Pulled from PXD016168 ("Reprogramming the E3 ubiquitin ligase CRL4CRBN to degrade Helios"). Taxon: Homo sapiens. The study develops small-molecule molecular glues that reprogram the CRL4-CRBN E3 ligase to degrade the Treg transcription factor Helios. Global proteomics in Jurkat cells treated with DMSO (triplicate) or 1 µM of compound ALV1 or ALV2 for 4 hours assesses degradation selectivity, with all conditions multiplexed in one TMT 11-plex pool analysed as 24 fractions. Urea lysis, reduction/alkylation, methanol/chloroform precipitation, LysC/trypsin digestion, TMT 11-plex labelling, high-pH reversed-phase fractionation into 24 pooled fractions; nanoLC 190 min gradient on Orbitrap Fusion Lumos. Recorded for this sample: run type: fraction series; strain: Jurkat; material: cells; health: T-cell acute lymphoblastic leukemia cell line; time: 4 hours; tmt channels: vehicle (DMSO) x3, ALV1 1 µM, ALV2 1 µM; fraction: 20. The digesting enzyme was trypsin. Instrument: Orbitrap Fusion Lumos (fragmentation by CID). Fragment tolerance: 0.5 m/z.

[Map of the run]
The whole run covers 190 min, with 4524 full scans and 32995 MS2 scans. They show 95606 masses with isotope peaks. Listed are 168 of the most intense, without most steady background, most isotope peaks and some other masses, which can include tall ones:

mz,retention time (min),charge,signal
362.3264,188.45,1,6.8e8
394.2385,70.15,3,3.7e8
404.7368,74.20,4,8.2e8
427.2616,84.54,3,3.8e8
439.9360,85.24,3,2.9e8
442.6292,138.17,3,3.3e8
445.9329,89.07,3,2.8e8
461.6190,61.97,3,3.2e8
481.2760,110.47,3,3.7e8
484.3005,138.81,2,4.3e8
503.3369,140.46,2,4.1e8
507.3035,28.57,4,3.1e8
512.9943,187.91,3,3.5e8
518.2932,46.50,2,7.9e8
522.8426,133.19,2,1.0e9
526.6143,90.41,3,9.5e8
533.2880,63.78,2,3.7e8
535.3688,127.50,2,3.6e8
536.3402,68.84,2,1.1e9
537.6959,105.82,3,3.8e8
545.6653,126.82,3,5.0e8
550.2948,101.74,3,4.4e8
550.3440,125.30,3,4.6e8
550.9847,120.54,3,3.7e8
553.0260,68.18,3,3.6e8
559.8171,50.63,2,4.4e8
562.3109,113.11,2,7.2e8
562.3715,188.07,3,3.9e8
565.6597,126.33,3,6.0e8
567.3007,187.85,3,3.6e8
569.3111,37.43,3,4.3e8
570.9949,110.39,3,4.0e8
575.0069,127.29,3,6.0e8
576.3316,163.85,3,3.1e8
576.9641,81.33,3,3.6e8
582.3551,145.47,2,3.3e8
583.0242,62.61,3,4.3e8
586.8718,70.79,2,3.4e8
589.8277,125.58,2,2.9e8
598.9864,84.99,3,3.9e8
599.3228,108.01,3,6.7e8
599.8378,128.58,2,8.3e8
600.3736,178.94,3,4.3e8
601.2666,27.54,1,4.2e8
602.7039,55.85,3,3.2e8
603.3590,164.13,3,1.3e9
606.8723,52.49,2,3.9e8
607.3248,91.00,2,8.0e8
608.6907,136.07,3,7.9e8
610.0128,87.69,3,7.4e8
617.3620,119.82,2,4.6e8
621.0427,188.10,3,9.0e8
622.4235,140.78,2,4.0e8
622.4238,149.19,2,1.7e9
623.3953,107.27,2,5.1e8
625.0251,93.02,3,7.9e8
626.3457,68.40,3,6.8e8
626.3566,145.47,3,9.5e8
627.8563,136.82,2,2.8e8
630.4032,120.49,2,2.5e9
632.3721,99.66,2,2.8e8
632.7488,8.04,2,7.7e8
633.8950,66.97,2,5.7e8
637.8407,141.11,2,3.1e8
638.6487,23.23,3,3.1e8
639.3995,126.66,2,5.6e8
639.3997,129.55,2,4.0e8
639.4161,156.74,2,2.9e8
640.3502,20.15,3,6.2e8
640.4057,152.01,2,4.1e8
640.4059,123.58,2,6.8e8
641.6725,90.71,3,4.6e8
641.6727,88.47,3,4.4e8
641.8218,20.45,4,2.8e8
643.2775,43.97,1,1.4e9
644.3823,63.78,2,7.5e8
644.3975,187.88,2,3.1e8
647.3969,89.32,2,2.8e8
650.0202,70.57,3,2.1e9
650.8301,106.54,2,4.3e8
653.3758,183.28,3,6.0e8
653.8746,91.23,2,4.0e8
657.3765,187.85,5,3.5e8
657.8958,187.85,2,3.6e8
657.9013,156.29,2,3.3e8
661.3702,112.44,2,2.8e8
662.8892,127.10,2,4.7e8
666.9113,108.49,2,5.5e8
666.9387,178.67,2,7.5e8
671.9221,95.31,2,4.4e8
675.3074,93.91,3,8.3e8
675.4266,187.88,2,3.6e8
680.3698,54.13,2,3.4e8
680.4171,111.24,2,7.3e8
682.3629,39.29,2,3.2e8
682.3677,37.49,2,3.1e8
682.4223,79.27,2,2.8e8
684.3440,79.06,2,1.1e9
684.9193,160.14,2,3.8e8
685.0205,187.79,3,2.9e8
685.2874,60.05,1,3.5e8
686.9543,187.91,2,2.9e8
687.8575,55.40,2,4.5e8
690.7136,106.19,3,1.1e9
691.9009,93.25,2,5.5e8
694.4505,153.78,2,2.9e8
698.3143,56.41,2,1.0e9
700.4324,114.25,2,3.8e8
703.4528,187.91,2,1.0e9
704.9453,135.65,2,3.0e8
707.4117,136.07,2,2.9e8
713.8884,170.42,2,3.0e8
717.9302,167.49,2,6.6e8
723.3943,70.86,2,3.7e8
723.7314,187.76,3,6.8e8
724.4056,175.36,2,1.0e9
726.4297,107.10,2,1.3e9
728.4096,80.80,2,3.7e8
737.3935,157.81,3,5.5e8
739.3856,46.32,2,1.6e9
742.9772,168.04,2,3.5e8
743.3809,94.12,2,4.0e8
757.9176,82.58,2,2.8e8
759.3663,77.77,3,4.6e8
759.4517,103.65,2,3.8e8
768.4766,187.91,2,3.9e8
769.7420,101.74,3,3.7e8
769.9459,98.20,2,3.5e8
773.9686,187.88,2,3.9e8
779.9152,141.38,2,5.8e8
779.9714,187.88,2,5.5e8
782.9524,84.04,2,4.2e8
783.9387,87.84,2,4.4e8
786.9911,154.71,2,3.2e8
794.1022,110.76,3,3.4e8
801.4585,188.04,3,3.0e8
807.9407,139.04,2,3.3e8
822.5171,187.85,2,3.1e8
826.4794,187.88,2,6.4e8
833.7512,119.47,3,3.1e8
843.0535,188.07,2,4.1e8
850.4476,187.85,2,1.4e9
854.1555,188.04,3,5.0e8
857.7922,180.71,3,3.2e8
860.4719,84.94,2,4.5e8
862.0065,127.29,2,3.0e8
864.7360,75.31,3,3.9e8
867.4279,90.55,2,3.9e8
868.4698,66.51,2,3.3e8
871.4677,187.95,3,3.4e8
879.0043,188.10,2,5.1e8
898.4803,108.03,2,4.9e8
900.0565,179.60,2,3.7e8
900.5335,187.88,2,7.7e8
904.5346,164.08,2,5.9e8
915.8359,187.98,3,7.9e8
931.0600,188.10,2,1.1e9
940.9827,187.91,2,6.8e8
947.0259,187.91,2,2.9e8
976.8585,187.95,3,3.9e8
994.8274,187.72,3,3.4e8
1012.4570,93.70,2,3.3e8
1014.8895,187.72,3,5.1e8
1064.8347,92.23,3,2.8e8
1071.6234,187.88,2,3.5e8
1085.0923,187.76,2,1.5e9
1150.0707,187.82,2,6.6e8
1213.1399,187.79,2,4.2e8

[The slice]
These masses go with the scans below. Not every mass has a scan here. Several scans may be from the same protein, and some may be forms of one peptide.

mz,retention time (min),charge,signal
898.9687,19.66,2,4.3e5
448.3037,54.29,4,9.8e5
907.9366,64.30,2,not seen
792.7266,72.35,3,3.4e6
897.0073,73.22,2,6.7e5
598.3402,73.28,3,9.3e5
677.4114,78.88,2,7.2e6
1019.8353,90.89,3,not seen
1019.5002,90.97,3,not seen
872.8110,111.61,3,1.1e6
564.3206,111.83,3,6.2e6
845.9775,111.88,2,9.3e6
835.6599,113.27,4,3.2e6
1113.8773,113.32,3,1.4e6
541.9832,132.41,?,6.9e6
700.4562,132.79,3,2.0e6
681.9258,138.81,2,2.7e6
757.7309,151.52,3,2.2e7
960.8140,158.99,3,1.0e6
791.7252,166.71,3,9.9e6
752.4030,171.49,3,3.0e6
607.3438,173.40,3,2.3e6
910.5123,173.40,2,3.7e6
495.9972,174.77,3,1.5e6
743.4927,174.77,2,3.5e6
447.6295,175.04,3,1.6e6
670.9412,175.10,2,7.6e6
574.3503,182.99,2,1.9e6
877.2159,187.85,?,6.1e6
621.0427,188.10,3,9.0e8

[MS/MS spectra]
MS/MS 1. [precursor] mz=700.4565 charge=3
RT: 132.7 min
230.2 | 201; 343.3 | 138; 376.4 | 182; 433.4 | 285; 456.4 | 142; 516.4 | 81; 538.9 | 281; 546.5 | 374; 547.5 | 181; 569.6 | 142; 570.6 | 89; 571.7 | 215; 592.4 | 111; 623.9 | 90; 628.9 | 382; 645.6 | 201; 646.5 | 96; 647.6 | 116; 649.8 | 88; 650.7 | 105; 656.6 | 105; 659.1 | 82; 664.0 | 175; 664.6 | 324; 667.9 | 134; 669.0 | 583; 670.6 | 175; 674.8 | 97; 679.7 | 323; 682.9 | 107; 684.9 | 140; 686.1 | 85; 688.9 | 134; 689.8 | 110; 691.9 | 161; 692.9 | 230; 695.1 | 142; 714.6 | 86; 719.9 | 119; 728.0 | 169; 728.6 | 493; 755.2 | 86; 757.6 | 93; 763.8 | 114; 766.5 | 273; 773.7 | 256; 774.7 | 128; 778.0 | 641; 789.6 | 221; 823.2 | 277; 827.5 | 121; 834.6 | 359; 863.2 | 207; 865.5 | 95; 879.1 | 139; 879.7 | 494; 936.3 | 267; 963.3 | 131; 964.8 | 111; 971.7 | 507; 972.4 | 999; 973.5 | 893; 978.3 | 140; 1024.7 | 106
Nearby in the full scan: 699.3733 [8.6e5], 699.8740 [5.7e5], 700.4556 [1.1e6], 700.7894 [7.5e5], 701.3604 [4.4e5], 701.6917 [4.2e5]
Plausible peptides:
1) (+229.16)-ILLQSK(+229.16)NAGAVIGK(+229.16) (near certain, 99%)
From: Heterogeneous nuclear ribonucleoprotein K (HNRNPK, P61978)
Assigned peaks: [(778.0, "b11^2"), (628.9, "b7^2"), (546.5, "y3"), (433.4, "y2"), (773.7, "y6"), (645.6, "y4"), (376.4, "y1"), (547.5, "y3 iso1"), (664.0, "b8^2"), (728.0, "b10^2"), (456.4, "b2"), (569.6, "b3"), (879.1, "y13^2"), (343.3, "b1"), (774.7, "y6 iso1"), (646.5, "y4 iso1")]

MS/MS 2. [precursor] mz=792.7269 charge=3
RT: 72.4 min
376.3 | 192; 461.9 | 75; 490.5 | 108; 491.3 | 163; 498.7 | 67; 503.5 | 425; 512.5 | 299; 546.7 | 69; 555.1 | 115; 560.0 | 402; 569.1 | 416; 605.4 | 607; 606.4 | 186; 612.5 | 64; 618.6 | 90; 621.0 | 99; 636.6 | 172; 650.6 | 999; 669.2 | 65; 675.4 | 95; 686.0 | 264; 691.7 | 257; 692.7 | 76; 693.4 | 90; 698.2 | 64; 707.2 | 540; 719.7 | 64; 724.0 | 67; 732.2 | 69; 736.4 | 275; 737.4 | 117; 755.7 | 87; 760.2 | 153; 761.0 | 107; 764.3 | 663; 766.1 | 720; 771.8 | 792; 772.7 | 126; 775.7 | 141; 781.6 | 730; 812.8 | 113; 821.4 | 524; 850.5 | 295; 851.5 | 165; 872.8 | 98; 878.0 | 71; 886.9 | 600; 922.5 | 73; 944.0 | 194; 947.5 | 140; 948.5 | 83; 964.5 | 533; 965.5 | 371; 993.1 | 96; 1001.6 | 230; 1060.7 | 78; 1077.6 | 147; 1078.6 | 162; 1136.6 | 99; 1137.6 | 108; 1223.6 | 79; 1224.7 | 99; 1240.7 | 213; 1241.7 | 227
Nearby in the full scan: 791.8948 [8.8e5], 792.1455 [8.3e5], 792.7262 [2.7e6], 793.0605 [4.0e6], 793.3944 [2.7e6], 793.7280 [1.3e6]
Plausible peptides:
1) (+42.01)-M(+15.99)DIRPNHTIYINNMNDK(+229.16) (near certain, 99%)
From: U2 small nuclear ribonucleoprotein B'' (SNRPB2, P08579)
Assigned peaks: [(650.6, "b10^2"), (764.3, "b12^2"), (605.4, "y3"), (707.2, "b11^2"), (964.5, "y6"), (821.4, "b13^2"), (503.5, "b8-18^2"), (569.1, "b9^2"), (560.0, "b9-18^2"), (965.5, "y6 iso1"), (512.5, "b8^2"), (850.5, "y5"), (736.4, "y4"), (691.7, "y15^3"), (1240.7, "y8"), (376.3, "y1"), (606.4, "y3 iso1"), (851.5, "y5 iso1"), (491.3, "y2"), (1077.6, "y7"), (947.5, "y6-17"), (737.4, "y4 iso1"), (621.0, "y8^2"), (1136.6, "b9"), (948.5, "y6-17 iso1"), (1223.6, "y8-17"), (1060.7, "y7-17"), (461.9, "b7^2"), (922.5, "b7")]

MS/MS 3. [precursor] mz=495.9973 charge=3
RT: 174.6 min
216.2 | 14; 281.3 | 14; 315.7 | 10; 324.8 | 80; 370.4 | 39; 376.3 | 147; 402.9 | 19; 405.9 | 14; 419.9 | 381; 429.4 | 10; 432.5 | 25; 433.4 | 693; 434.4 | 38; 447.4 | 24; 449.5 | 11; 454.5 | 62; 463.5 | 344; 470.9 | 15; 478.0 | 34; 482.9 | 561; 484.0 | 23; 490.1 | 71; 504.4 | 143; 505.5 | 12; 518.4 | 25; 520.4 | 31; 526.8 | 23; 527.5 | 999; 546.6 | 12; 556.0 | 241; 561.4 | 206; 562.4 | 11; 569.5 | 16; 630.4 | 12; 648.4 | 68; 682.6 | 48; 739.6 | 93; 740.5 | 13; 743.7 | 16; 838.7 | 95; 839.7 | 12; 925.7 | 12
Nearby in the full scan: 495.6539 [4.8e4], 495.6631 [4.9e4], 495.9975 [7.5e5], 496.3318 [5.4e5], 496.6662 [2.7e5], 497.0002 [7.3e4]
Plausible peptides:
1) (+229.16)-LLLIGVSGAGK(+229.16) (near certain, 99%)
From: Cytoplasmic dynein 1 heavy chain 1 (DYNC1H1, Q14204)
Assigned peaks: [(527.5, "b9^2"), (433.4, "y2"), (482.9, "b8-18^2"), (419.9, "b6^2"), (463.5, "b7^2"), (556.0, "b10^2"), (561.4, "y4"), (376.3, "y1"), (504.4, "y3"), (838.7, "b6"), (739.6, "b5"), (324.8, "y5^2"), (490.1, "prec-18^3"), (648.4, "y5"), (454.5, "b7-18^2"), (682.6, "b4"), (370.4, "b5^2"), (434.4, "y2 iso1"), (518.4, "b9-18^2"), (569.5, "b3"), (740.5, "b5 iso1"), (925.7, "b7"), (505.5, "y3 iso1"), (839.7, "b6 iso1"), (562.4, "y4 iso1")]

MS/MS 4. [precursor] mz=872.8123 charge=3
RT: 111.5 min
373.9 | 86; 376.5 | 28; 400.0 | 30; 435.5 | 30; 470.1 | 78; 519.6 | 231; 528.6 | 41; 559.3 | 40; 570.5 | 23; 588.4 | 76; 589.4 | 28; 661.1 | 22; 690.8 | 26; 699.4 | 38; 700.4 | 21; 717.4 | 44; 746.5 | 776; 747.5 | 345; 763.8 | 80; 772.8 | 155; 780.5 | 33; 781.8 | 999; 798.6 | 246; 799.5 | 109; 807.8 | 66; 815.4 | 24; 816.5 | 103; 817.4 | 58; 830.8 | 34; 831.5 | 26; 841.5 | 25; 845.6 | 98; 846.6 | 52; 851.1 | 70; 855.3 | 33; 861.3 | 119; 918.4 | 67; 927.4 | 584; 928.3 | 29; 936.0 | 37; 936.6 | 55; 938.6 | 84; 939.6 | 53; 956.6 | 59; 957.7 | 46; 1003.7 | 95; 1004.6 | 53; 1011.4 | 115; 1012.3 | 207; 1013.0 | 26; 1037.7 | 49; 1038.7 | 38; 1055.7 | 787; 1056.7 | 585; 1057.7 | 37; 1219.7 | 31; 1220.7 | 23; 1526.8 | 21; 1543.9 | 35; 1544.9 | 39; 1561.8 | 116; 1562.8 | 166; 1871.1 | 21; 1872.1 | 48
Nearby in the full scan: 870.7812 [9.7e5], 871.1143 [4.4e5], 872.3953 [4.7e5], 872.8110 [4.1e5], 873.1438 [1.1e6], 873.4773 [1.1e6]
Plausible peptides:
1) (+229.16)-TVGTPIASVPGSTN(+0.98)TGTVPGSEK(+229.16) (very likely, 85%)
From: 26S proteasome non-ATPase regulatory subunit 1 (PSMD1, Q99460)
Assigned peaks: [(781.8, "y14^2"), (1055.7, "b9"), (746.5, "y5"), (927.4, "b18-18^2"), (747.5, "y5 iso1"), (798.6, "b6"), (772.8, "y14-18^2 or y14-17^2"), (1561.8, "y14"), (799.5, "b6 iso1"), (845.6, "y6"), (1003.7, "y8"), (373.9, "y5^2"), (938.6, "b8-18"), (588.4, "b4"), (956.6, "b8"), (939.6, "b8-18 iso1"), (1004.6, "y8 iso1"), (846.6, "y6 iso1"), (1037.7, "b9-18"), (1544.9, "y14-17"), (1038.7, "b9-18 iso1"), (699.4, "b13^2"), (936.0, "b18^2"), (1543.9, "y14-18"), (780.5, "b6-18"), (1219.7, "y10"), (376.5, "y1"), (589.4, "b4 iso1"), (1013.0, "b20^2"), (570.5, "b4-18"), (1220.7, "y10 iso1"), (661.1, "y11^2"), (1871.1, "b18")]

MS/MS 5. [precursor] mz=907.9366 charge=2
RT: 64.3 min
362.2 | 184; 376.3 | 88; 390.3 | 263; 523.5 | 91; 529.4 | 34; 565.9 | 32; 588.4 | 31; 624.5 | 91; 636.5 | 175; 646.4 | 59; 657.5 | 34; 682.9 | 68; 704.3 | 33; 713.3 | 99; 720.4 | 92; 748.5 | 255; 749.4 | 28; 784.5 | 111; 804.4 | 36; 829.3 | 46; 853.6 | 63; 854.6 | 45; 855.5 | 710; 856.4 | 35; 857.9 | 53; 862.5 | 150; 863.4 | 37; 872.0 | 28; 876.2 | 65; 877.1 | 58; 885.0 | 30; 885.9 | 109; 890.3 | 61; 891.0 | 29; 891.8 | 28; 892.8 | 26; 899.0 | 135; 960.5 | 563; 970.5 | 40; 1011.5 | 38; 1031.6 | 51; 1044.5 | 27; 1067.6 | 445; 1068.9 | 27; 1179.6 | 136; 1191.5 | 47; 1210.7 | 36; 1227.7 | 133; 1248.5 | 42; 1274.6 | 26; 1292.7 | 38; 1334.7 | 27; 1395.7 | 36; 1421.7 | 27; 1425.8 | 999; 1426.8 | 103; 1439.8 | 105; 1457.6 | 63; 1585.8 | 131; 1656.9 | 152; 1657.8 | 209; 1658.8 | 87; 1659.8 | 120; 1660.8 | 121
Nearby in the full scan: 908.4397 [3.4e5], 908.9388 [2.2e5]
Plausible peptides:
1) (+229.16)-C(+57.02)PTC(+57.02)PDAC(+57.02)TFK(+229.16) (near certain, 99%)
From: Integrin beta-3 (ITGB3, P05106)
Assigned peaks: [(1425.8, "y10"), (855.5, "y5"), (960.5, "b6"), (1067.6, "y7"), (390.3, "b1"), (748.5, "b4"), (362.2, "a1"), (899.0, "prec-18^2"), (1227.7, "y8"), (784.5, "y4"), (1439.8, "b10"), (1426.8, "y10 iso1"), (713.3, "y10^2"), (720.4, "a4"), (523.5, "y2"), (624.5, "y3"), (376.3, "y1"), (1031.6, "b7"), (1191.5, "b8"), (970.5, "y6"), (1292.7, "b9"), (1210.7, "y8-17"), (856.4, "y5 iso1"), (588.4, "b3"), (749.4, "b4 iso1"), (1421.7, "b10-18"), (1274.6, "b9-18")]

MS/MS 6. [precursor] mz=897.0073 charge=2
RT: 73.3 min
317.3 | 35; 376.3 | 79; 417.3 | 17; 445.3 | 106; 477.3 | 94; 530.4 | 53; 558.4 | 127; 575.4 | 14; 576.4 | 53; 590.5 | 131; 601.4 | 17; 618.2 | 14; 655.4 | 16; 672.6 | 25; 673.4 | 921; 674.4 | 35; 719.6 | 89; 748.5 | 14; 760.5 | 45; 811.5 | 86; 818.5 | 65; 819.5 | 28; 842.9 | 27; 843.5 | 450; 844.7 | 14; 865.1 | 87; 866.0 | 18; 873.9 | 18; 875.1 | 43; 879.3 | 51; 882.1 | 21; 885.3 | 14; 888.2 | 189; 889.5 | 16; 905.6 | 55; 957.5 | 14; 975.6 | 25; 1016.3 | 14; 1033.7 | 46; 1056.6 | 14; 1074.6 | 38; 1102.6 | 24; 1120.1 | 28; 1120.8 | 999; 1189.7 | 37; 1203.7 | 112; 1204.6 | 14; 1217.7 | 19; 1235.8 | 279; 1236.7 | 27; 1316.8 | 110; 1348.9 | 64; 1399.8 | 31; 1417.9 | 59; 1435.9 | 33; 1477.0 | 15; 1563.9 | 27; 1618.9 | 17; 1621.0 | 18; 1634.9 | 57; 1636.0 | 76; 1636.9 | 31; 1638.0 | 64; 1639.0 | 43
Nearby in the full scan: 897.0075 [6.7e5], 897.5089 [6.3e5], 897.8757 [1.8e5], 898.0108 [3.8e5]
Plausible peptides:
1) (+229.16)-SQLN(+0.98)SQSVEITK(+229.16) (near certain, 99%)
From: General vesicular transport factor p115 (USO1, O60763)
Assigned peaks: [(1120.8, "y8"), (673.4, "b4"), (1235.8, "y9"), (888.2, "prec-18^2"), (590.5, "y3"), (558.4, "b3"), (1203.7, "b9"), (1316.8, "b10"), (445.3, "b2"), (477.3, "y2"), (719.6, "y4"), (376.3, "y1"), (818.5, "y5"), (1348.9, "y10"), (1417.9, "b11"), (905.6, "y6"), (530.4, "a3"), (1033.7, "y7"), (760.5, "b5"), (1074.6, "b8"), (674.4, "b4 iso1"), (317.3, "b1"), (1399.8, "b11-18"), (819.5, "y5 iso1"), (1236.7, "y9 iso1"), (975.6, "b7"), (1102.6, "y8-18"), (1217.7, "y9-18"), (655.4, "b4-18"), (1056.6, "b8-18"), (1204.6, "b9 iso1")]

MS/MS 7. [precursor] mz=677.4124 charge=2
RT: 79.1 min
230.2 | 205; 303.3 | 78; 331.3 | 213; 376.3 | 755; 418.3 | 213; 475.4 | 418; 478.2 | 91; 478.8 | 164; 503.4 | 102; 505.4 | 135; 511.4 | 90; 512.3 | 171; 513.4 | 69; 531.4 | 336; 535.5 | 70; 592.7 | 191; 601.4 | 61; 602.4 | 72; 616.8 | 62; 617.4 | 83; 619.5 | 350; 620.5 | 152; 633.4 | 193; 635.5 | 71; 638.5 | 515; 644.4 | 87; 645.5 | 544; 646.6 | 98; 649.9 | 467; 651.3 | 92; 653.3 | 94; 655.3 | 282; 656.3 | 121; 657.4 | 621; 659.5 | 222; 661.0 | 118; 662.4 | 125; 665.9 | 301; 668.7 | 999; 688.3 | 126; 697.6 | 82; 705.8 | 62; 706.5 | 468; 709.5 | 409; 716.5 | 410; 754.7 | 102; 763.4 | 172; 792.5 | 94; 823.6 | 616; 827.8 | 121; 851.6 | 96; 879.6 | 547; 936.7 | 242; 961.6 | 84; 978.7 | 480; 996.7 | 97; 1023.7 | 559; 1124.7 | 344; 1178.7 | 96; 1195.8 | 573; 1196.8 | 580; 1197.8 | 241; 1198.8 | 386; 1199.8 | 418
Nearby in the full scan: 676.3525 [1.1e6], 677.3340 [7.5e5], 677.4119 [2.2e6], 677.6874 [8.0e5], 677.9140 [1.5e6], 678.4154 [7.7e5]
Plausible peptides:
1) (+229.16)-TSLNAYVK(+229.16) (near certain, 99%)
From: tRNA (guanosine(18)-2'-O)-methyltransferase TARBP1 (TARBP1, Q13395)
Assigned peaks: [(668.7, "prec-18^2"), (376.3, "y1"), (823.6, "y5"), (1023.7, "y7"), (879.6, "b6"), (645.5, "b4"), (638.5, "y3"), (978.7, "b7"), (475.4, "y2"), (716.5, "b5"), (709.5, "y4"), (531.4, "b3"), (936.7, "y6"), (331.3, "b1"), (418.3, "b2"), (512.3, "y7^2"), (503.4, "a3"), (646.6, "b4 iso1"), (851.6, "a6"), (961.6, "b7-17"), (617.4, "a4"), (303.3, "a1")]

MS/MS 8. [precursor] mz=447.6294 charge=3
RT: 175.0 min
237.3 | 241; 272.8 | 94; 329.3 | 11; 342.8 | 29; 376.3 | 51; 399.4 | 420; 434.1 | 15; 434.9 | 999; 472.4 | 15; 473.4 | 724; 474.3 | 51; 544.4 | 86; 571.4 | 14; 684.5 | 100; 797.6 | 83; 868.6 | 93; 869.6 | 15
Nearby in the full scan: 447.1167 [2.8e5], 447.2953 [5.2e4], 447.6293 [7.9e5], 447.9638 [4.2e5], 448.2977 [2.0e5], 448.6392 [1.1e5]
Plausible peptides:
1) (+229.16)-PLMLIAPK(+229.16) (very likely, 90%)
Assigned peaks: [(434.9, "b6^2"), (473.4, "y2"), (399.4, "b5^2"), (237.3, "y2^2"), (684.5, "b4"), (272.8, "y3^2"), (868.6, "b6"), (544.4, "y3"), (797.6, "b5"), (376.3, "y1"), (342.8, "b4^2"), (869.6, "b6 iso1"), (571.4, "b3")]

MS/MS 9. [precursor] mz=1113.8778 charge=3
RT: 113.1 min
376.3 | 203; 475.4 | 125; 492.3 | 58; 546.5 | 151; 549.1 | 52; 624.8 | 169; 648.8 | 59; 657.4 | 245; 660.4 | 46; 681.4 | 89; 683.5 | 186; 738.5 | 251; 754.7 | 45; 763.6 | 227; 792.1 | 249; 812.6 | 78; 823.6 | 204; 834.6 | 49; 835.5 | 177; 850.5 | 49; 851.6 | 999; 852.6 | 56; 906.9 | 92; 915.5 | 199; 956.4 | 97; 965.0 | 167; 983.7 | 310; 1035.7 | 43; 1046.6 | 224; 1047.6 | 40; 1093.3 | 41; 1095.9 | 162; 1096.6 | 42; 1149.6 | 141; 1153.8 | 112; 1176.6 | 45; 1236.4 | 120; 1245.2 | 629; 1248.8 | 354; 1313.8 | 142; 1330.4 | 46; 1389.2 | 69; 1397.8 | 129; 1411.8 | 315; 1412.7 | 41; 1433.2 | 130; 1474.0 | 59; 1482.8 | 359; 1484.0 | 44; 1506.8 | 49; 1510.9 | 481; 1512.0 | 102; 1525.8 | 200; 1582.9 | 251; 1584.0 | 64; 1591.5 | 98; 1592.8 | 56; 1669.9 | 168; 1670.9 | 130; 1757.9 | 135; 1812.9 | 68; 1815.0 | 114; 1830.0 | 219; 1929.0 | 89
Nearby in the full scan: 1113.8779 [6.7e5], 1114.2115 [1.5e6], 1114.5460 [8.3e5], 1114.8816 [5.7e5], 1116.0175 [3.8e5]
Plausible peptides:
1) (+229.16)-SSYNGLPSNVYVC(+57.02)SGPDC(+57.02)GLGNEHAVK(+229.16) (near certain, 99%)
From: Rab proteins geranylgeranyltransferase component A 2 (CHML, P26374)
Assigned peaks: [(851.6, "b6"), (1245.2, "y21^2"), (1510.9, "b12"), (1482.8, "b26^2"), (1248.8, "b10"), (1411.8, "b11"), (983.7, "y7"), (738.5, "b5"), (1582.9, "y13"), (792.1, "y13^2"), (657.4, "y10^2"), (1046.6, "y17^2"), (1830.0, "y15"), (823.6, "a6"), (376.3, "y1 or a2"), (1525.8, "y12"), (915.5, "y15^2"), (683.5, "y4"), (835.5, "y14^2"), (1669.9, "y14"), (965.0, "y16^2"), (1095.9, "y18^2"), (546.5, "y3"), (1313.8, "y10"), (1149.6, "b9"), (1757.9, "b14"), (1433.2, "b25^2"), (1397.8, "b24^2"), (475.4, "y2"), (1236.4, "y21-18^2"), (1815.0, "b15"), (1153.8, "y9"), (1512.0, "b12 iso1"), (1929.0, "y16"), (681.4, "b4"), (812.6, "y5"), (1812.9, "y15-17"), (1584.0, "y13 iso1"), (492.3, "y7^2"), (852.6, "b6 iso1"), (549.1, "y8^2"), (834.6, "b6-17"), (1330.4, "y23^2"), (1035.7, "b8"), (1412.7, "b11 iso1")]

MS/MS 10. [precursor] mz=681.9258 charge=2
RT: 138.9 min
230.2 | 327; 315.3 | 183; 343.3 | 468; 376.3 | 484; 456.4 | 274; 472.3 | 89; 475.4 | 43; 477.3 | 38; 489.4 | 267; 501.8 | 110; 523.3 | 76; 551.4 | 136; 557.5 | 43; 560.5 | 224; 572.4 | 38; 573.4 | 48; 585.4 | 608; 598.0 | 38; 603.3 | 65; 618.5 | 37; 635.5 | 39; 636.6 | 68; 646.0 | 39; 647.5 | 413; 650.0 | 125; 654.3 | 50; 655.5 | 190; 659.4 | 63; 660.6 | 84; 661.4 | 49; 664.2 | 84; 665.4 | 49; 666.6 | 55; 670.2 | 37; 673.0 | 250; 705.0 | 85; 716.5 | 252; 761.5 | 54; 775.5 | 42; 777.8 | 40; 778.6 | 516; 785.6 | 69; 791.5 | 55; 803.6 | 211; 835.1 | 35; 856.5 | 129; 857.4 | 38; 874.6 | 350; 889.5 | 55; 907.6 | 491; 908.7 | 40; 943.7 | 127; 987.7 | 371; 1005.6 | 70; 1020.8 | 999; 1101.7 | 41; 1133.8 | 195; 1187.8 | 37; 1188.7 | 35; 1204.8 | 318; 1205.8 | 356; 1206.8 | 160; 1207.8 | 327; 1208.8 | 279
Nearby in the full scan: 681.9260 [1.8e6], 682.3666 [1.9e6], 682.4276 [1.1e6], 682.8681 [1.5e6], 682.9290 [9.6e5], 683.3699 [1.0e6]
Plausible peptides:
1) (+229.16)-IIEMSAIK(+229.16) (near certain, 99%)
From: tRNA (guanosine(18)-2'-O)-methyltransferase TARBP1 (TARBP1, Q13395)
Assigned peaks: [(1020.8, "y7"), (585.4, "b3"), (778.6, "y5"), (907.6, "y6"), (376.3, "y1"), (343.3, "b1"), (647.5, "y4"), (987.7, "b7"), (874.6, "b6"), (456.4, "b2"), (489.4, "y2"), (716.5, "b4"), (673.0, "prec-18^2"), (560.5, "y3"), (803.6, "b5"), (315.3, "a1 or y4-18^2"), (856.5, "b6-18"), (785.6, "b5-18"), (889.5, "y6-18"), (761.5, "y5-17"), (557.5, "a3"), (775.5, "a5"), (908.7, "y6 iso1"), (857.4, "b6-18 iso1")]

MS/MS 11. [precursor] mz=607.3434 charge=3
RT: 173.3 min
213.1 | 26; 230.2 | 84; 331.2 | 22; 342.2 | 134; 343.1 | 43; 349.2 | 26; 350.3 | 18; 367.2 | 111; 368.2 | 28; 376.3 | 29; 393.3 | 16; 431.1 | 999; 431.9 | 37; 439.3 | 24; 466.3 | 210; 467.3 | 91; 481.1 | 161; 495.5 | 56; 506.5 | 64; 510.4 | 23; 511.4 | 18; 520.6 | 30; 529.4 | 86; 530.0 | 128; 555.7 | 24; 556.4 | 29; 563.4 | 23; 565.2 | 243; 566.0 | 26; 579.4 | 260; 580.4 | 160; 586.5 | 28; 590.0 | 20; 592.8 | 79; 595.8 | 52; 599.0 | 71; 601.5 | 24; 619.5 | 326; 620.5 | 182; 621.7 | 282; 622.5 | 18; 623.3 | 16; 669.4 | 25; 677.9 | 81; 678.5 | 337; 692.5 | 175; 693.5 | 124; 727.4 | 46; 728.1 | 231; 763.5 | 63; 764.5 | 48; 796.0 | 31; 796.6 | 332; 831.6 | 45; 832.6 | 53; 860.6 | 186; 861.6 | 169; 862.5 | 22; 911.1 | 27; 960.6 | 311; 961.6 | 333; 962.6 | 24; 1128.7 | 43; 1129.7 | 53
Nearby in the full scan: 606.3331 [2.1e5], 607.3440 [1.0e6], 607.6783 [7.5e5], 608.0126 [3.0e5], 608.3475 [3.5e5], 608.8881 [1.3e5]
Plausible peptides:
1) (+229.16)-YILPDEPAIIVHPN (near certain, 99%)
From: Cell division cycle and apoptosis regulator protein 1 (CCAR1, Q8IX12)
Assigned peaks: [(431.1, "y8^2"), (619.5, "b3"), (960.6, "b6"), (621.7, "b9^2"), (579.4, "y5"), (565.2, "b8^2"), (466.3, "y4"), (860.6, "y8"), (692.5, "y6"), (481.1, "b6^2"), (367.2, "y3"), (467.3, "y4 iso1"), (529.4, "b7^2"), (230.2, "y2"), (677.9, "b10^2"), (506.5, "b2"), (763.5, "y7"), (495.5, "y9^2"), (727.4, "b11^2"), (831.6, "b5"), (1128.7, "b8"), (796.0, "b12^2"), (368.2, "y3 iso1"), (349.2, "y3-18"), (213.1, "y2-17"), (393.3, "b1")]

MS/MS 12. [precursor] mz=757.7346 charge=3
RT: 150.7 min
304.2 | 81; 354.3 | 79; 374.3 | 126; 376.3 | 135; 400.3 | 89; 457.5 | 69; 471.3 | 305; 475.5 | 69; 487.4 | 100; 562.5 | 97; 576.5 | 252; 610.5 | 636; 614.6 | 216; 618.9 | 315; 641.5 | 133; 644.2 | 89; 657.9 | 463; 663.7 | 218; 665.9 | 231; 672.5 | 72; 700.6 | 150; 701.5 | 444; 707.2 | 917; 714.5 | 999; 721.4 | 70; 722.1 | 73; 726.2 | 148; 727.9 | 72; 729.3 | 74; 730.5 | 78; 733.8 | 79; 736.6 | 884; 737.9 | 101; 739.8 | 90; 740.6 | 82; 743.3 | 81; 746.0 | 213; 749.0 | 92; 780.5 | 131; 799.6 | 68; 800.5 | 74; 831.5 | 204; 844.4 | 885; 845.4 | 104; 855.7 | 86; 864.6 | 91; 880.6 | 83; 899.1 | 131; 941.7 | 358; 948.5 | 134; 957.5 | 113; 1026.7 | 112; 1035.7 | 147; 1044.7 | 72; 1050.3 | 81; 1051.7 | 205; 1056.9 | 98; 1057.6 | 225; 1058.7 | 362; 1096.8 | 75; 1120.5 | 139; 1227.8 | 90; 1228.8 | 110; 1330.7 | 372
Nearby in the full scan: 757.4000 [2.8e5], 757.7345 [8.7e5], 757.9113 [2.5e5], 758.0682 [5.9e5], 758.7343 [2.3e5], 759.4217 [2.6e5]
Plausible peptides:
1) (+229.16)-AVPIPPHPIYIPPSM(+15.99)MEH (toss-up, 50%)
2) (+229.16)-AVPIPPHPIYIPPSMM(+15.99)EH (toss-up, 50%)
From: U2 snRNP-associated SURP motif-containing protein (U2SURP, O15042)
Assigned peaks for the leading candidate: [(714.5, "b11^2"), (844.4, "y7"), (610.5, "b4"), (657.9, "b10^2"), (1330.7, "y11"), (1058.7, "b17^2"), (941.7, "b7"), (471.3, "b7^2"), (576.5, "b9^2"), (665.9, "y11^2"), (831.5, "y14^2"), (1120.5, "y9"), (374.3, "y6^2"), (957.5, "y8"), (845.4, "y7 iso1"), (400.3, "b2"), (354.3, "b5^2"), (729.3, "y6-18")]

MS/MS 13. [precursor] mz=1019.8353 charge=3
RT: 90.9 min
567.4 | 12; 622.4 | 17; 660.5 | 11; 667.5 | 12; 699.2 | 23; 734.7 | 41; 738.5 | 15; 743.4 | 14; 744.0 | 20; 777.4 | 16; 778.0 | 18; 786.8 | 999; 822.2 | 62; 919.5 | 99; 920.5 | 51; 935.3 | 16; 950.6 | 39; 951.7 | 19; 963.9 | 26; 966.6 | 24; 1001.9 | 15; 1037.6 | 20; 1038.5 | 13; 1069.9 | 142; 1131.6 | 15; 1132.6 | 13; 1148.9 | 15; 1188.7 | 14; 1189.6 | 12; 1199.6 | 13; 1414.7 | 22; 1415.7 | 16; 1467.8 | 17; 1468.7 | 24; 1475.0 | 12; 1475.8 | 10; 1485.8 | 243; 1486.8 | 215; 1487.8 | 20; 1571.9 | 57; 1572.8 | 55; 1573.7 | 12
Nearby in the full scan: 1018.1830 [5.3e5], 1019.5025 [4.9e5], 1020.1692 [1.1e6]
Plausible peptides:
1) (+229.16)-SAASNTGTPDGPEAPPGPDASPDASFGK(+229.16) as its M+1 isotope (very likely, 90%)
From: Membrane-associated phosphatidylinositol transfer protein 1 (PITPNM1, O00562)
Assigned peaks: [(786.8, "y14^2"), (1485.8, "b14"), (1486.8, "b14 iso1"), (1069.9, "y20^2"), (919.5, "b8"), (822.2, "y15^2"), (1571.9, "y14"), (1572.8, "y14 iso1"), (920.5, "b8 iso1"), (734.7, "b14-18^2"), (950.6, "y7"), (963.9, "y18^2"), (1468.7, "b14-17"), (1414.7, "b13"), (951.7, "y7 iso1"), (1415.7, "b13 iso1")]

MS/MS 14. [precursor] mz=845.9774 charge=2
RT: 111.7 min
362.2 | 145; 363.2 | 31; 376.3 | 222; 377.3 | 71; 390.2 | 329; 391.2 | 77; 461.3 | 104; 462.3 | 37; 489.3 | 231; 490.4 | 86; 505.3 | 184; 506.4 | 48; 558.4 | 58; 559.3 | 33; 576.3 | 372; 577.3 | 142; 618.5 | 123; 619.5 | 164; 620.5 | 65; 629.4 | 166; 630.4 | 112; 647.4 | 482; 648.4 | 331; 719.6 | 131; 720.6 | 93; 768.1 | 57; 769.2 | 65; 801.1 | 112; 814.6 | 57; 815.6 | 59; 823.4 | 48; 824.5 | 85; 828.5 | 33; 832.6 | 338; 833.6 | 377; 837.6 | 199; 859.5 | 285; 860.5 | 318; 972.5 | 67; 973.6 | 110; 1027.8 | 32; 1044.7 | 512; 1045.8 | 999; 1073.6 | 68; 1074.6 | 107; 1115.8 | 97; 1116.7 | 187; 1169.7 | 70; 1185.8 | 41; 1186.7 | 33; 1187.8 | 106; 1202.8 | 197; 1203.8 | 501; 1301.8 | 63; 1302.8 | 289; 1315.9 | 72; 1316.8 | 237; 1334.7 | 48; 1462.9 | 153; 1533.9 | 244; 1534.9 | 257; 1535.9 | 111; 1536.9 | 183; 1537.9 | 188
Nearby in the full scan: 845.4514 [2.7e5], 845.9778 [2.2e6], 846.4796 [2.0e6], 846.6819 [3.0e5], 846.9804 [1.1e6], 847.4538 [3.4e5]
Plausible peptides:
1) (+229.16)-C(+57.02)VSAPDLTIEK(+229.16) (near certain, 99%)
From: E3 ubiquitin-protein ligase RNF169 (RNF169, Q8NCN4)
Assigned peaks: [(1044.7, "y7"), (647.4, "b4"), (576.3, "b3"), (832.6, "y5"), (390.2, "b1"), (859.5, "b6"), (489.3, "b2"), (376.3, "y1"), (1202.8, "y9"), (505.3, "y2"), (629.4, "b4-18"), (619.5, "a4"), (362.2, "a1"), (577.3, "b3 iso1"), (719.6, "y4"), (618.5, "y3"), (461.3, "a2"), (1115.8, "y8"), (490.4, "b2 iso1"), (391.2, "b1 iso1"), (1315.9, "b10"), (377.3, "y1 iso1"), (1073.6, "b8"), (972.5, "b7"), (1301.8, "y10"), (815.6, "y5-17"), (558.4, "b3-18"), (814.6, "y5-18"), (506.4, "y2 iso1"), (1185.8, "y9-17"), (1186.7, "b9"), (1027.8, "y7-17")]

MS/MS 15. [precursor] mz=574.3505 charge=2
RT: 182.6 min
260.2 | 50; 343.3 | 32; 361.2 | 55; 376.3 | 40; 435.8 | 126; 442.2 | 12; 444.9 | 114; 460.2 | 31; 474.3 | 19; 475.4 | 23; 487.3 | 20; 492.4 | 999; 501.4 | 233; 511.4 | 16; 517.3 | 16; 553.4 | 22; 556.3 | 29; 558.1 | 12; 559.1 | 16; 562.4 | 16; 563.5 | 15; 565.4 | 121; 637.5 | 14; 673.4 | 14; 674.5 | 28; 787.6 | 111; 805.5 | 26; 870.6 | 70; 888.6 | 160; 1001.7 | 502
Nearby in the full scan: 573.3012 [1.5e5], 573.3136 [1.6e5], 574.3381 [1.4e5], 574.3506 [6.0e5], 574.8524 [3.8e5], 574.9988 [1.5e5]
Plausible peptides:
1) (+229.16)-LPAYLTIQ (near certain, 99%)
From: Ubiquitin carboxyl-terminal hydrolase 14 (USP14, P54578)
Assigned peaks: [(1001.7, "b7"), (888.6, "b6"), (565.4, "prec-18^2"), (787.6, "b5"), (870.6, "b6-18"), (361.2, "y3"), (260.2, "y2"), (674.5, "b4"), (805.5, "y7"), (511.4, "b3")]

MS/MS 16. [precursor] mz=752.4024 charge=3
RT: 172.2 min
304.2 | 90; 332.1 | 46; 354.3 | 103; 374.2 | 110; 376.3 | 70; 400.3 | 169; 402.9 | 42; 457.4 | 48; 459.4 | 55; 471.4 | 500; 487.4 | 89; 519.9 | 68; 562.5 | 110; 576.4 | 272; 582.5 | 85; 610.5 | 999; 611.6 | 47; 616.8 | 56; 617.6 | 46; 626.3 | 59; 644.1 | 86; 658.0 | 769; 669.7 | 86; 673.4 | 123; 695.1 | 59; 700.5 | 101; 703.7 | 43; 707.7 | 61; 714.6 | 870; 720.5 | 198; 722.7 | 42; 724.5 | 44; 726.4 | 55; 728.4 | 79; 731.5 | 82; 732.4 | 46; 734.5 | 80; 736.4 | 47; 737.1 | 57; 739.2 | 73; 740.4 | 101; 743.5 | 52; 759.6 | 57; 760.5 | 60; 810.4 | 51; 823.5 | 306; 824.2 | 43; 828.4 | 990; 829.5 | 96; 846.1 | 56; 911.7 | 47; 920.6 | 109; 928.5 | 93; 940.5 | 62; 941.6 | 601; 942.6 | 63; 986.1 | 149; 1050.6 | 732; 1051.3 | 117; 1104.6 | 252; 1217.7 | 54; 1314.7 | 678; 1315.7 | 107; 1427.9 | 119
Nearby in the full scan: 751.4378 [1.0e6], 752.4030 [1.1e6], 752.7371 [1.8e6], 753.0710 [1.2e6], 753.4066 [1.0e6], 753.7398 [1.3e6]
Plausible peptides:
1) (+229.16)-AVPIPPHPIYIPPSMMEH (near certain, 99%)
From: U2 snRNP-associated SURP motif-containing protein (U2SURP, O15042)
Assigned peaks: [(610.5, "b4"), (828.4, "y7"), (714.6, "b11^2"), (658.0, "y11^2 or b10^2"), (1050.6, "b17^2"), (1314.7, "y11"), (941.6, "b7 or y8"), (471.4, "b7^2 or y8^2"), (823.5, "y14^2"), (576.4, "b9^2"), (1104.6, "y9"), (400.3, "b2"), (986.1, "b16^2"), (1427.9, "b11"), (920.6, "b15^2"), (1315.7, "y11 iso1"), (354.3, "b5^2"), (829.5, "y7 iso1"), (928.5, "y16^2"), (582.5, "a4"), (731.5, "y6"), (519.9, "b8^2"), (707.7, "b5"), (846.1, "b14-18^2"), (726.4, "y12^2"), (1217.7, "y10"), (810.4, "y7-18"), (911.7, "b15-18^2"), (611.6, "b4 iso1"), (732.4, "y6 iso1")]

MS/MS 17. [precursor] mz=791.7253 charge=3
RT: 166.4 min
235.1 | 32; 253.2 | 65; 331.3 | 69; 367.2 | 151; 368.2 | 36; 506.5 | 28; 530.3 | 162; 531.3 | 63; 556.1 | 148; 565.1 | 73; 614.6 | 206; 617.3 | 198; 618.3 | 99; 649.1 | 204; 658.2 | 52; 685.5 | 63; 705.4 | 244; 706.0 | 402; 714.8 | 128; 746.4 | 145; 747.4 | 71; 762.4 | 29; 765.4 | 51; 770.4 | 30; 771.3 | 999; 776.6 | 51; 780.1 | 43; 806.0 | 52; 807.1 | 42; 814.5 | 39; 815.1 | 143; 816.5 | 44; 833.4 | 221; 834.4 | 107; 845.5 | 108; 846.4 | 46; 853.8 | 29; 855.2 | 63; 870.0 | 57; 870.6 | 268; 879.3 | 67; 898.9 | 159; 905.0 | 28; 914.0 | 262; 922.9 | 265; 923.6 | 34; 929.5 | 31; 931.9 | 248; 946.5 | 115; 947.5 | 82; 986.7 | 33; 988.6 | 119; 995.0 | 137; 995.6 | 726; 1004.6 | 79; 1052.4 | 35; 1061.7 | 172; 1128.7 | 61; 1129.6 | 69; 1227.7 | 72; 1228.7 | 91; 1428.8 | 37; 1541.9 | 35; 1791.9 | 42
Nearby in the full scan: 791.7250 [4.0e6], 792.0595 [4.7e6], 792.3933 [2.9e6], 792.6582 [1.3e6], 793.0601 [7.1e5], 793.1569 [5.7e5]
Plausible peptides:
1) (+229.16)-TPEQC(+57.02)PSVVSLLSESYNPH (near certain, 99%)
From: 26S proteasome non-ATPase regulatory subunit 1 (PSMD1, Q99460)
Assigned peaks: [(771.3, "b12^2"), (922.9, "b15^2"), (705.4, "b11-18^2"), (833.4, "y7"), (614.6, "b9^2 or y11-18^2"), (649.1, "b10-18^2"), (617.3, "y5"), (530.3, "y4"), (367.2, "y3"), (746.4, "y6"), (995.0, "b16-18^2"), (714.8, "b11^2"), (946.5, "y8"), (845.5, "b5"), (834.4, "y7 iso1"), (618.3, "y5 iso1"), (1228.7, "y11-17"), (947.5, "y8 iso1"), (1227.7, "b9"), (747.4, "y6 iso1"), (331.3, "b1"), (1129.6, "y10-17"), (253.2, "y2"), (685.5, "b4"), (531.3, "y4 iso1"), (1128.7, "b8"), (870.0, "b14-18^2"), (658.2, "b10^2"), (846.4, "b5 iso1"), (814.5, "b13^2"), (368.2, "y3 iso1"), (235.1, "y2-18"), (929.5, "y8-17")]

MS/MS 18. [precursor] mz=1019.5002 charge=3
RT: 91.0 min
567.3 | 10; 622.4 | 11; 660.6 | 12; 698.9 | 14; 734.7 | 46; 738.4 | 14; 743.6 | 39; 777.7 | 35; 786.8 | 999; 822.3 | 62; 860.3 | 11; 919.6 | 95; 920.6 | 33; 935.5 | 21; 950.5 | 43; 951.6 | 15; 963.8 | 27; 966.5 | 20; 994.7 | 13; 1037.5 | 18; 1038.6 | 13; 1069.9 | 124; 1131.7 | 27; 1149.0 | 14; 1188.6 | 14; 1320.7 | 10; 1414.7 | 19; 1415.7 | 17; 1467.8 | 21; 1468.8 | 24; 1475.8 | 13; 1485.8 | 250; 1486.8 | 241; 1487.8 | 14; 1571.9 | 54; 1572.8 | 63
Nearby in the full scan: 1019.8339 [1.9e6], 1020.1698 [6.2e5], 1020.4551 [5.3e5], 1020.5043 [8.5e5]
Plausible peptides:
1) (+229.16)-SAASNTGTPDGPEAPPGPDASPDASFGK(+229.16) (very likely, 90%)
From: Membrane-associated phosphatidylinositol transfer protein 1 (PITPNM1, O00562)
Assigned peaks: [(786.8, "y14^2"), (1485.8, "b14"), (1486.8, "b14 iso1"), (1069.9, "y20^2"), (919.6, "b8"), (1572.8, "y14 iso1"), (822.3, "y15^2"), (1571.9, "y14"), (734.7, "b14-18^2"), (950.5, "y7"), (920.6, "b8 iso1"), (963.8, "y18^2"), (1131.7, "b10"), (1468.8, "b14-17"), (1467.8, "b14-18"), (1414.7, "b13"), (1415.7, "b13 iso1"), (951.6, "y7 iso1"), (1188.6, "b11")]

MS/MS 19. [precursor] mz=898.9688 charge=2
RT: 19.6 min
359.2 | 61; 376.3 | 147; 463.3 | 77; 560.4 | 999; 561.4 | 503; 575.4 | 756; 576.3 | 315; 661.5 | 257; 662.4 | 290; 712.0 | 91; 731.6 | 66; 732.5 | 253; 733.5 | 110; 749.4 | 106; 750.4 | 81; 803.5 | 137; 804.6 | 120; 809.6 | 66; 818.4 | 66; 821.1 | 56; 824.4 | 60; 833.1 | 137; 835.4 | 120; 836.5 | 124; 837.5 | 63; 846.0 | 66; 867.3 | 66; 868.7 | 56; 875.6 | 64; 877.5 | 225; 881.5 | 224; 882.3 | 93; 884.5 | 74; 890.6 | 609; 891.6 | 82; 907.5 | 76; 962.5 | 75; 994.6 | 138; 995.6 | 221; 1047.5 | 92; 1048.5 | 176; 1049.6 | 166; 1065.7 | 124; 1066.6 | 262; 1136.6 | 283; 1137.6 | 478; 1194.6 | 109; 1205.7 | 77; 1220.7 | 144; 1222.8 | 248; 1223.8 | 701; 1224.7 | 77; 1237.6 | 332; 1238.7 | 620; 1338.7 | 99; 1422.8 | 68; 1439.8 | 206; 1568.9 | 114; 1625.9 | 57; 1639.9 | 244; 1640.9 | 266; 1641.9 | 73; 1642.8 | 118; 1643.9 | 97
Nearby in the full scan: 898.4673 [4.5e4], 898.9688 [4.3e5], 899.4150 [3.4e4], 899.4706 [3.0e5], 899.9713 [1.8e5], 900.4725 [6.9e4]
Plausible peptides:
1) (+229.16)-ETDSSSASAATPSK(+229.16) (near certain, 99%)
From: Ubiquitin carboxyl-terminal hydrolase 14 (USP14, P54578)
Assigned peaks: [(560.4, "y3"), (575.4, "b3"), (1237.6, "b11"), (576.3, "b3 iso1"), (662.4, "b4"), (1136.6, "b10"), (661.5, "y4"), (732.5, "y5"), (1222.8, "y11"), (1048.5, "y9 or b9-17"), (376.3, "y1"), (994.6, "b8"), (803.5, "y6"), (836.5, "b6"), (1065.7, "b9"), (733.5, "y5 iso1"), (749.4, "b5"), (1047.5, "b9-18"), (463.3, "y2"), (1205.7, "y11-17"), (907.5, "b7"), (818.4, "b6-18"), (837.5, "b6 iso1"), (359.2, "b1")]

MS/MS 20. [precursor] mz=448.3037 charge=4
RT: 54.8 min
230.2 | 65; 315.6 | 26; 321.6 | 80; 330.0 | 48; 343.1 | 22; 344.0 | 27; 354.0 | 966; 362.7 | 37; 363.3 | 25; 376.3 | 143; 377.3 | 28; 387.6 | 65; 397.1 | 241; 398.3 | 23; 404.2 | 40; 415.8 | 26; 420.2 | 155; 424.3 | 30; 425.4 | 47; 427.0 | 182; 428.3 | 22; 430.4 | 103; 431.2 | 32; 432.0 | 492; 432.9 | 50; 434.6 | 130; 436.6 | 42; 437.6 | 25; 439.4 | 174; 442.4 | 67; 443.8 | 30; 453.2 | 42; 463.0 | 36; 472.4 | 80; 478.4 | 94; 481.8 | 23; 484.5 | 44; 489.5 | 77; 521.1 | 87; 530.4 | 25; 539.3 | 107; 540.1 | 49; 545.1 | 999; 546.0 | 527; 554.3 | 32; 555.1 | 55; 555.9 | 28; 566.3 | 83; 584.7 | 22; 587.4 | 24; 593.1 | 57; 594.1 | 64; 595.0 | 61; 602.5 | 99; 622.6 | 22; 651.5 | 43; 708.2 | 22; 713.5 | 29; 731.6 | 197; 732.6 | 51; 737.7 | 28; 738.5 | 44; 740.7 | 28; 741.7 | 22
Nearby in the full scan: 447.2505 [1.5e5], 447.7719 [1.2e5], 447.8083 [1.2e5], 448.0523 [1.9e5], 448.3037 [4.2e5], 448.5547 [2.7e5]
Plausible peptides:
1) (+229.16)-K(+229.16)K(+229.16)DELLK(+229.16) (very likely, 95%)
From: tRNA (guanosine(18)-2'-O)-methyltransferase TARBP1 (TARBP1, Q13395)
Assigned peaks: [(397.1, "b4^3"), (731.6, "y4"), (376.3, "y1"), (602.5, "y3 or y6^2"), (472.4, "y2-17 or b6^3"), (489.5, "y2"), (732.6, "y4 iso1"), (377.3, "y1 iso1"), (587.4, "b1")]

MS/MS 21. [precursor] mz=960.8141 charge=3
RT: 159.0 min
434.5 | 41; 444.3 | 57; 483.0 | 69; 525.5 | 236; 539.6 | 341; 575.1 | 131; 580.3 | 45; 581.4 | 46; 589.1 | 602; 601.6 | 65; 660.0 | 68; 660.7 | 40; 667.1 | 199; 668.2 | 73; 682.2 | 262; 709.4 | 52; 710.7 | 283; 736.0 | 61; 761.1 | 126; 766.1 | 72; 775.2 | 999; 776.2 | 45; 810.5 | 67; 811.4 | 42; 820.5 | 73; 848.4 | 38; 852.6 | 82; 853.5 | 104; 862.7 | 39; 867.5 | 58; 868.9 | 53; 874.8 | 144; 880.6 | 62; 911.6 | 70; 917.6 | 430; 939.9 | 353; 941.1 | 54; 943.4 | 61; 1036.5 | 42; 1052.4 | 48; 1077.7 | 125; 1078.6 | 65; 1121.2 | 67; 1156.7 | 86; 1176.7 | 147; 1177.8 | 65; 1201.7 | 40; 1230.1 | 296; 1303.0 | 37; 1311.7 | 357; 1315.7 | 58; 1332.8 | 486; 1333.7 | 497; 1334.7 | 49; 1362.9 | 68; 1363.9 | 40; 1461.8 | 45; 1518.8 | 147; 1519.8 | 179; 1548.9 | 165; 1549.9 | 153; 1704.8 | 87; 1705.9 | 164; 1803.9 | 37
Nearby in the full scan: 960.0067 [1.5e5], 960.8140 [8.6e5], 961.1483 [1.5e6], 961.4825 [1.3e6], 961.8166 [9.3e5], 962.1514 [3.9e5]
Plausible peptides:
1) (+229.16)-VDHQTGPIVWGEPGTNGQHAFYQL (near certain, 99%)
From: Glucose-6-phosphate isomerase (GPI, P06744)
Assigned peaks: [(775.2, "b12^2"), (589.1, "b9^2"), (1333.7, "y12 iso1"), (1332.8, "y12"), (917.6, "b23^3"), (539.6, "b8^2 or y9^2"), (1230.1, "b21^2"), (710.7, "b11^2"), (682.2, "b10^2"), (667.1, "y12^2"), (1548.9, "b12"), (1549.9, "b12 iso1"), (1518.8, "y14"), (1176.7, "b9"), (874.8, "b22^3"), (1077.7, "b8 or y9"), (1704.8, "y15"), (766.1, "b12-18^2"), (483.0, "b7^2"), (1362.9, "b10"), (810.5, "b5"), (1177.8, "b9 iso1"), (867.5, "b6"), (1315.7, "y12-17"), (444.3, "b2"), (709.4, "b4"), (581.4, "b3"), (1461.8, "y13"), (811.4, "b5 iso1"), (434.5, "b6^2"), (1363.9, "b10 iso1")]

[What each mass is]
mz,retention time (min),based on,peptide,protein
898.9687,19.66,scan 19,(+229.16)-ETDSSSASAATPSK(+229.16),USP14
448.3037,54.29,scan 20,(+229.16)-K(+229.16)K(+229.16)DELLK(+229.16),TARBP1
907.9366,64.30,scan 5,(+229.16)-C(+57.02)PTC(+57.02)PDAC(+57.02)TFK(+229.16),ITGB3
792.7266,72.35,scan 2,(+42.01)-M(+15.99)DIRPNHTIYINNMNDK(+229.16),SNRPB2
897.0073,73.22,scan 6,(+229.16)-SQLN(+0.98)SQSVEITK(+229.16),USO1
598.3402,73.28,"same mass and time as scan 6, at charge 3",(+229.16)-SQLN(+0.98)SQSVEITK(+229.16),USO1
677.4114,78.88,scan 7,(+229.16)-TSLNAYVK(+229.16),TARBP1
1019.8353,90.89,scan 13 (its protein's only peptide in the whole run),(+229.16)-SAASNTGTPDGPEAPPGPDASPDASFGK(+229.16) as its M+1 isotope,PITPNM1 (rests on one peptide)
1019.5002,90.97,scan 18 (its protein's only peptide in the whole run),(+229.16)-SAASNTGTPDGPEAPPGPDASPDASFGK(+229.16),PITPNM1 (rests on one peptide)
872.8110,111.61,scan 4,(+229.16)-TVGTPIASVPGSTN(+0.98)TGTVPGSEK(+229.16),PSMD1
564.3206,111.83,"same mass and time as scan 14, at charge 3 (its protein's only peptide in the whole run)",(+229.16)-C(+57.02)VSAPDLTIEK(+229.16),RNF169 (rests on one peptide)
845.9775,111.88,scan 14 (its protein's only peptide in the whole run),(+229.16)-C(+57.02)VSAPDLTIEK(+229.16),RNF169 (rests on one peptide)
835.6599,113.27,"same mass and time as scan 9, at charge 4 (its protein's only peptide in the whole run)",(+229.16)-SSYNGLPSNVYVC(+57.02)SGPDC(+57.02)GLGNEHAVK(+229.16),CHML (rests on one peptide)
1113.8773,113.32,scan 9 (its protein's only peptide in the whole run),(+229.16)-SSYNGLPSNVYVC(+57.02)SGPDC(+57.02)GLGNEHAVK(+229.16),CHML (rests on one peptide)
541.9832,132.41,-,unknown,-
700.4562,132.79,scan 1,(+229.16)-ILLQSK(+229.16)NAGAVIGK(+229.16),HNRNPK
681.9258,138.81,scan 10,(+229.16)-IIEMSAIK(+229.16),TARBP1
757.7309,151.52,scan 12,(+229.16)-AVPIPPHPIYIPPSM(+15.99)MEH (site uncertain),U2SURP
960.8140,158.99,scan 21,(+229.16)-VDHQTGPIVWGEPGTNGQHAFYQL,GPI
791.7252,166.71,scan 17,(+229.16)-TPEQC(+57.02)PSVVSLLSESYNPH,PSMD1
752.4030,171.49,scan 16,(+229.16)-AVPIPPHPIYIPPSMMEH,U2SURP
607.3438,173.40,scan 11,(+229.16)-YILPDEPAIIVHPN,CCAR1
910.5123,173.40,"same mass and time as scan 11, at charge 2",(+229.16)-YILPDEPAIIVHPN,CCAR1
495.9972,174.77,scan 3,(+229.16)-LLLIGVSGAGK(+229.16),DYNC1H1
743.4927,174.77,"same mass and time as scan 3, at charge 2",(+229.16)-LLLIGVSGAGK(+229.16),DYNC1H1
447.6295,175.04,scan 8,(+229.16)-PLMLIAPK(+229.16),-
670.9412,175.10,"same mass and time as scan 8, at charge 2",(+229.16)-PLMLIAPK(+229.16),-
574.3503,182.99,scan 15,(+229.16)-LPAYLTIQ,USP14
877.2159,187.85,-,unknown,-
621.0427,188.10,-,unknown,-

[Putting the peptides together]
- Scans 4 and 17: 2 peptides of 26S proteasome non-ATPase regulatory subunit 1 (PSMD1, Q99460). These scans cover residues 270-292 and 629-647 of its 953 residues.
- Scans 7, 10 and 20: 3 peptides of tRNA (guanosine(18)-2'-O)-methyltransferase TARBP1 (TARBP1, Q13395). These scans cover residues 321-327, 600-607 and 1025-1032 of its 1621 residues.
- Scans 15 and 19: 2 peptides of Ubiquitin carboxyl-terminal hydrolase 14 (USP14, P54578). These scans cover residues 225-238 and 320-327 of its 494 residues.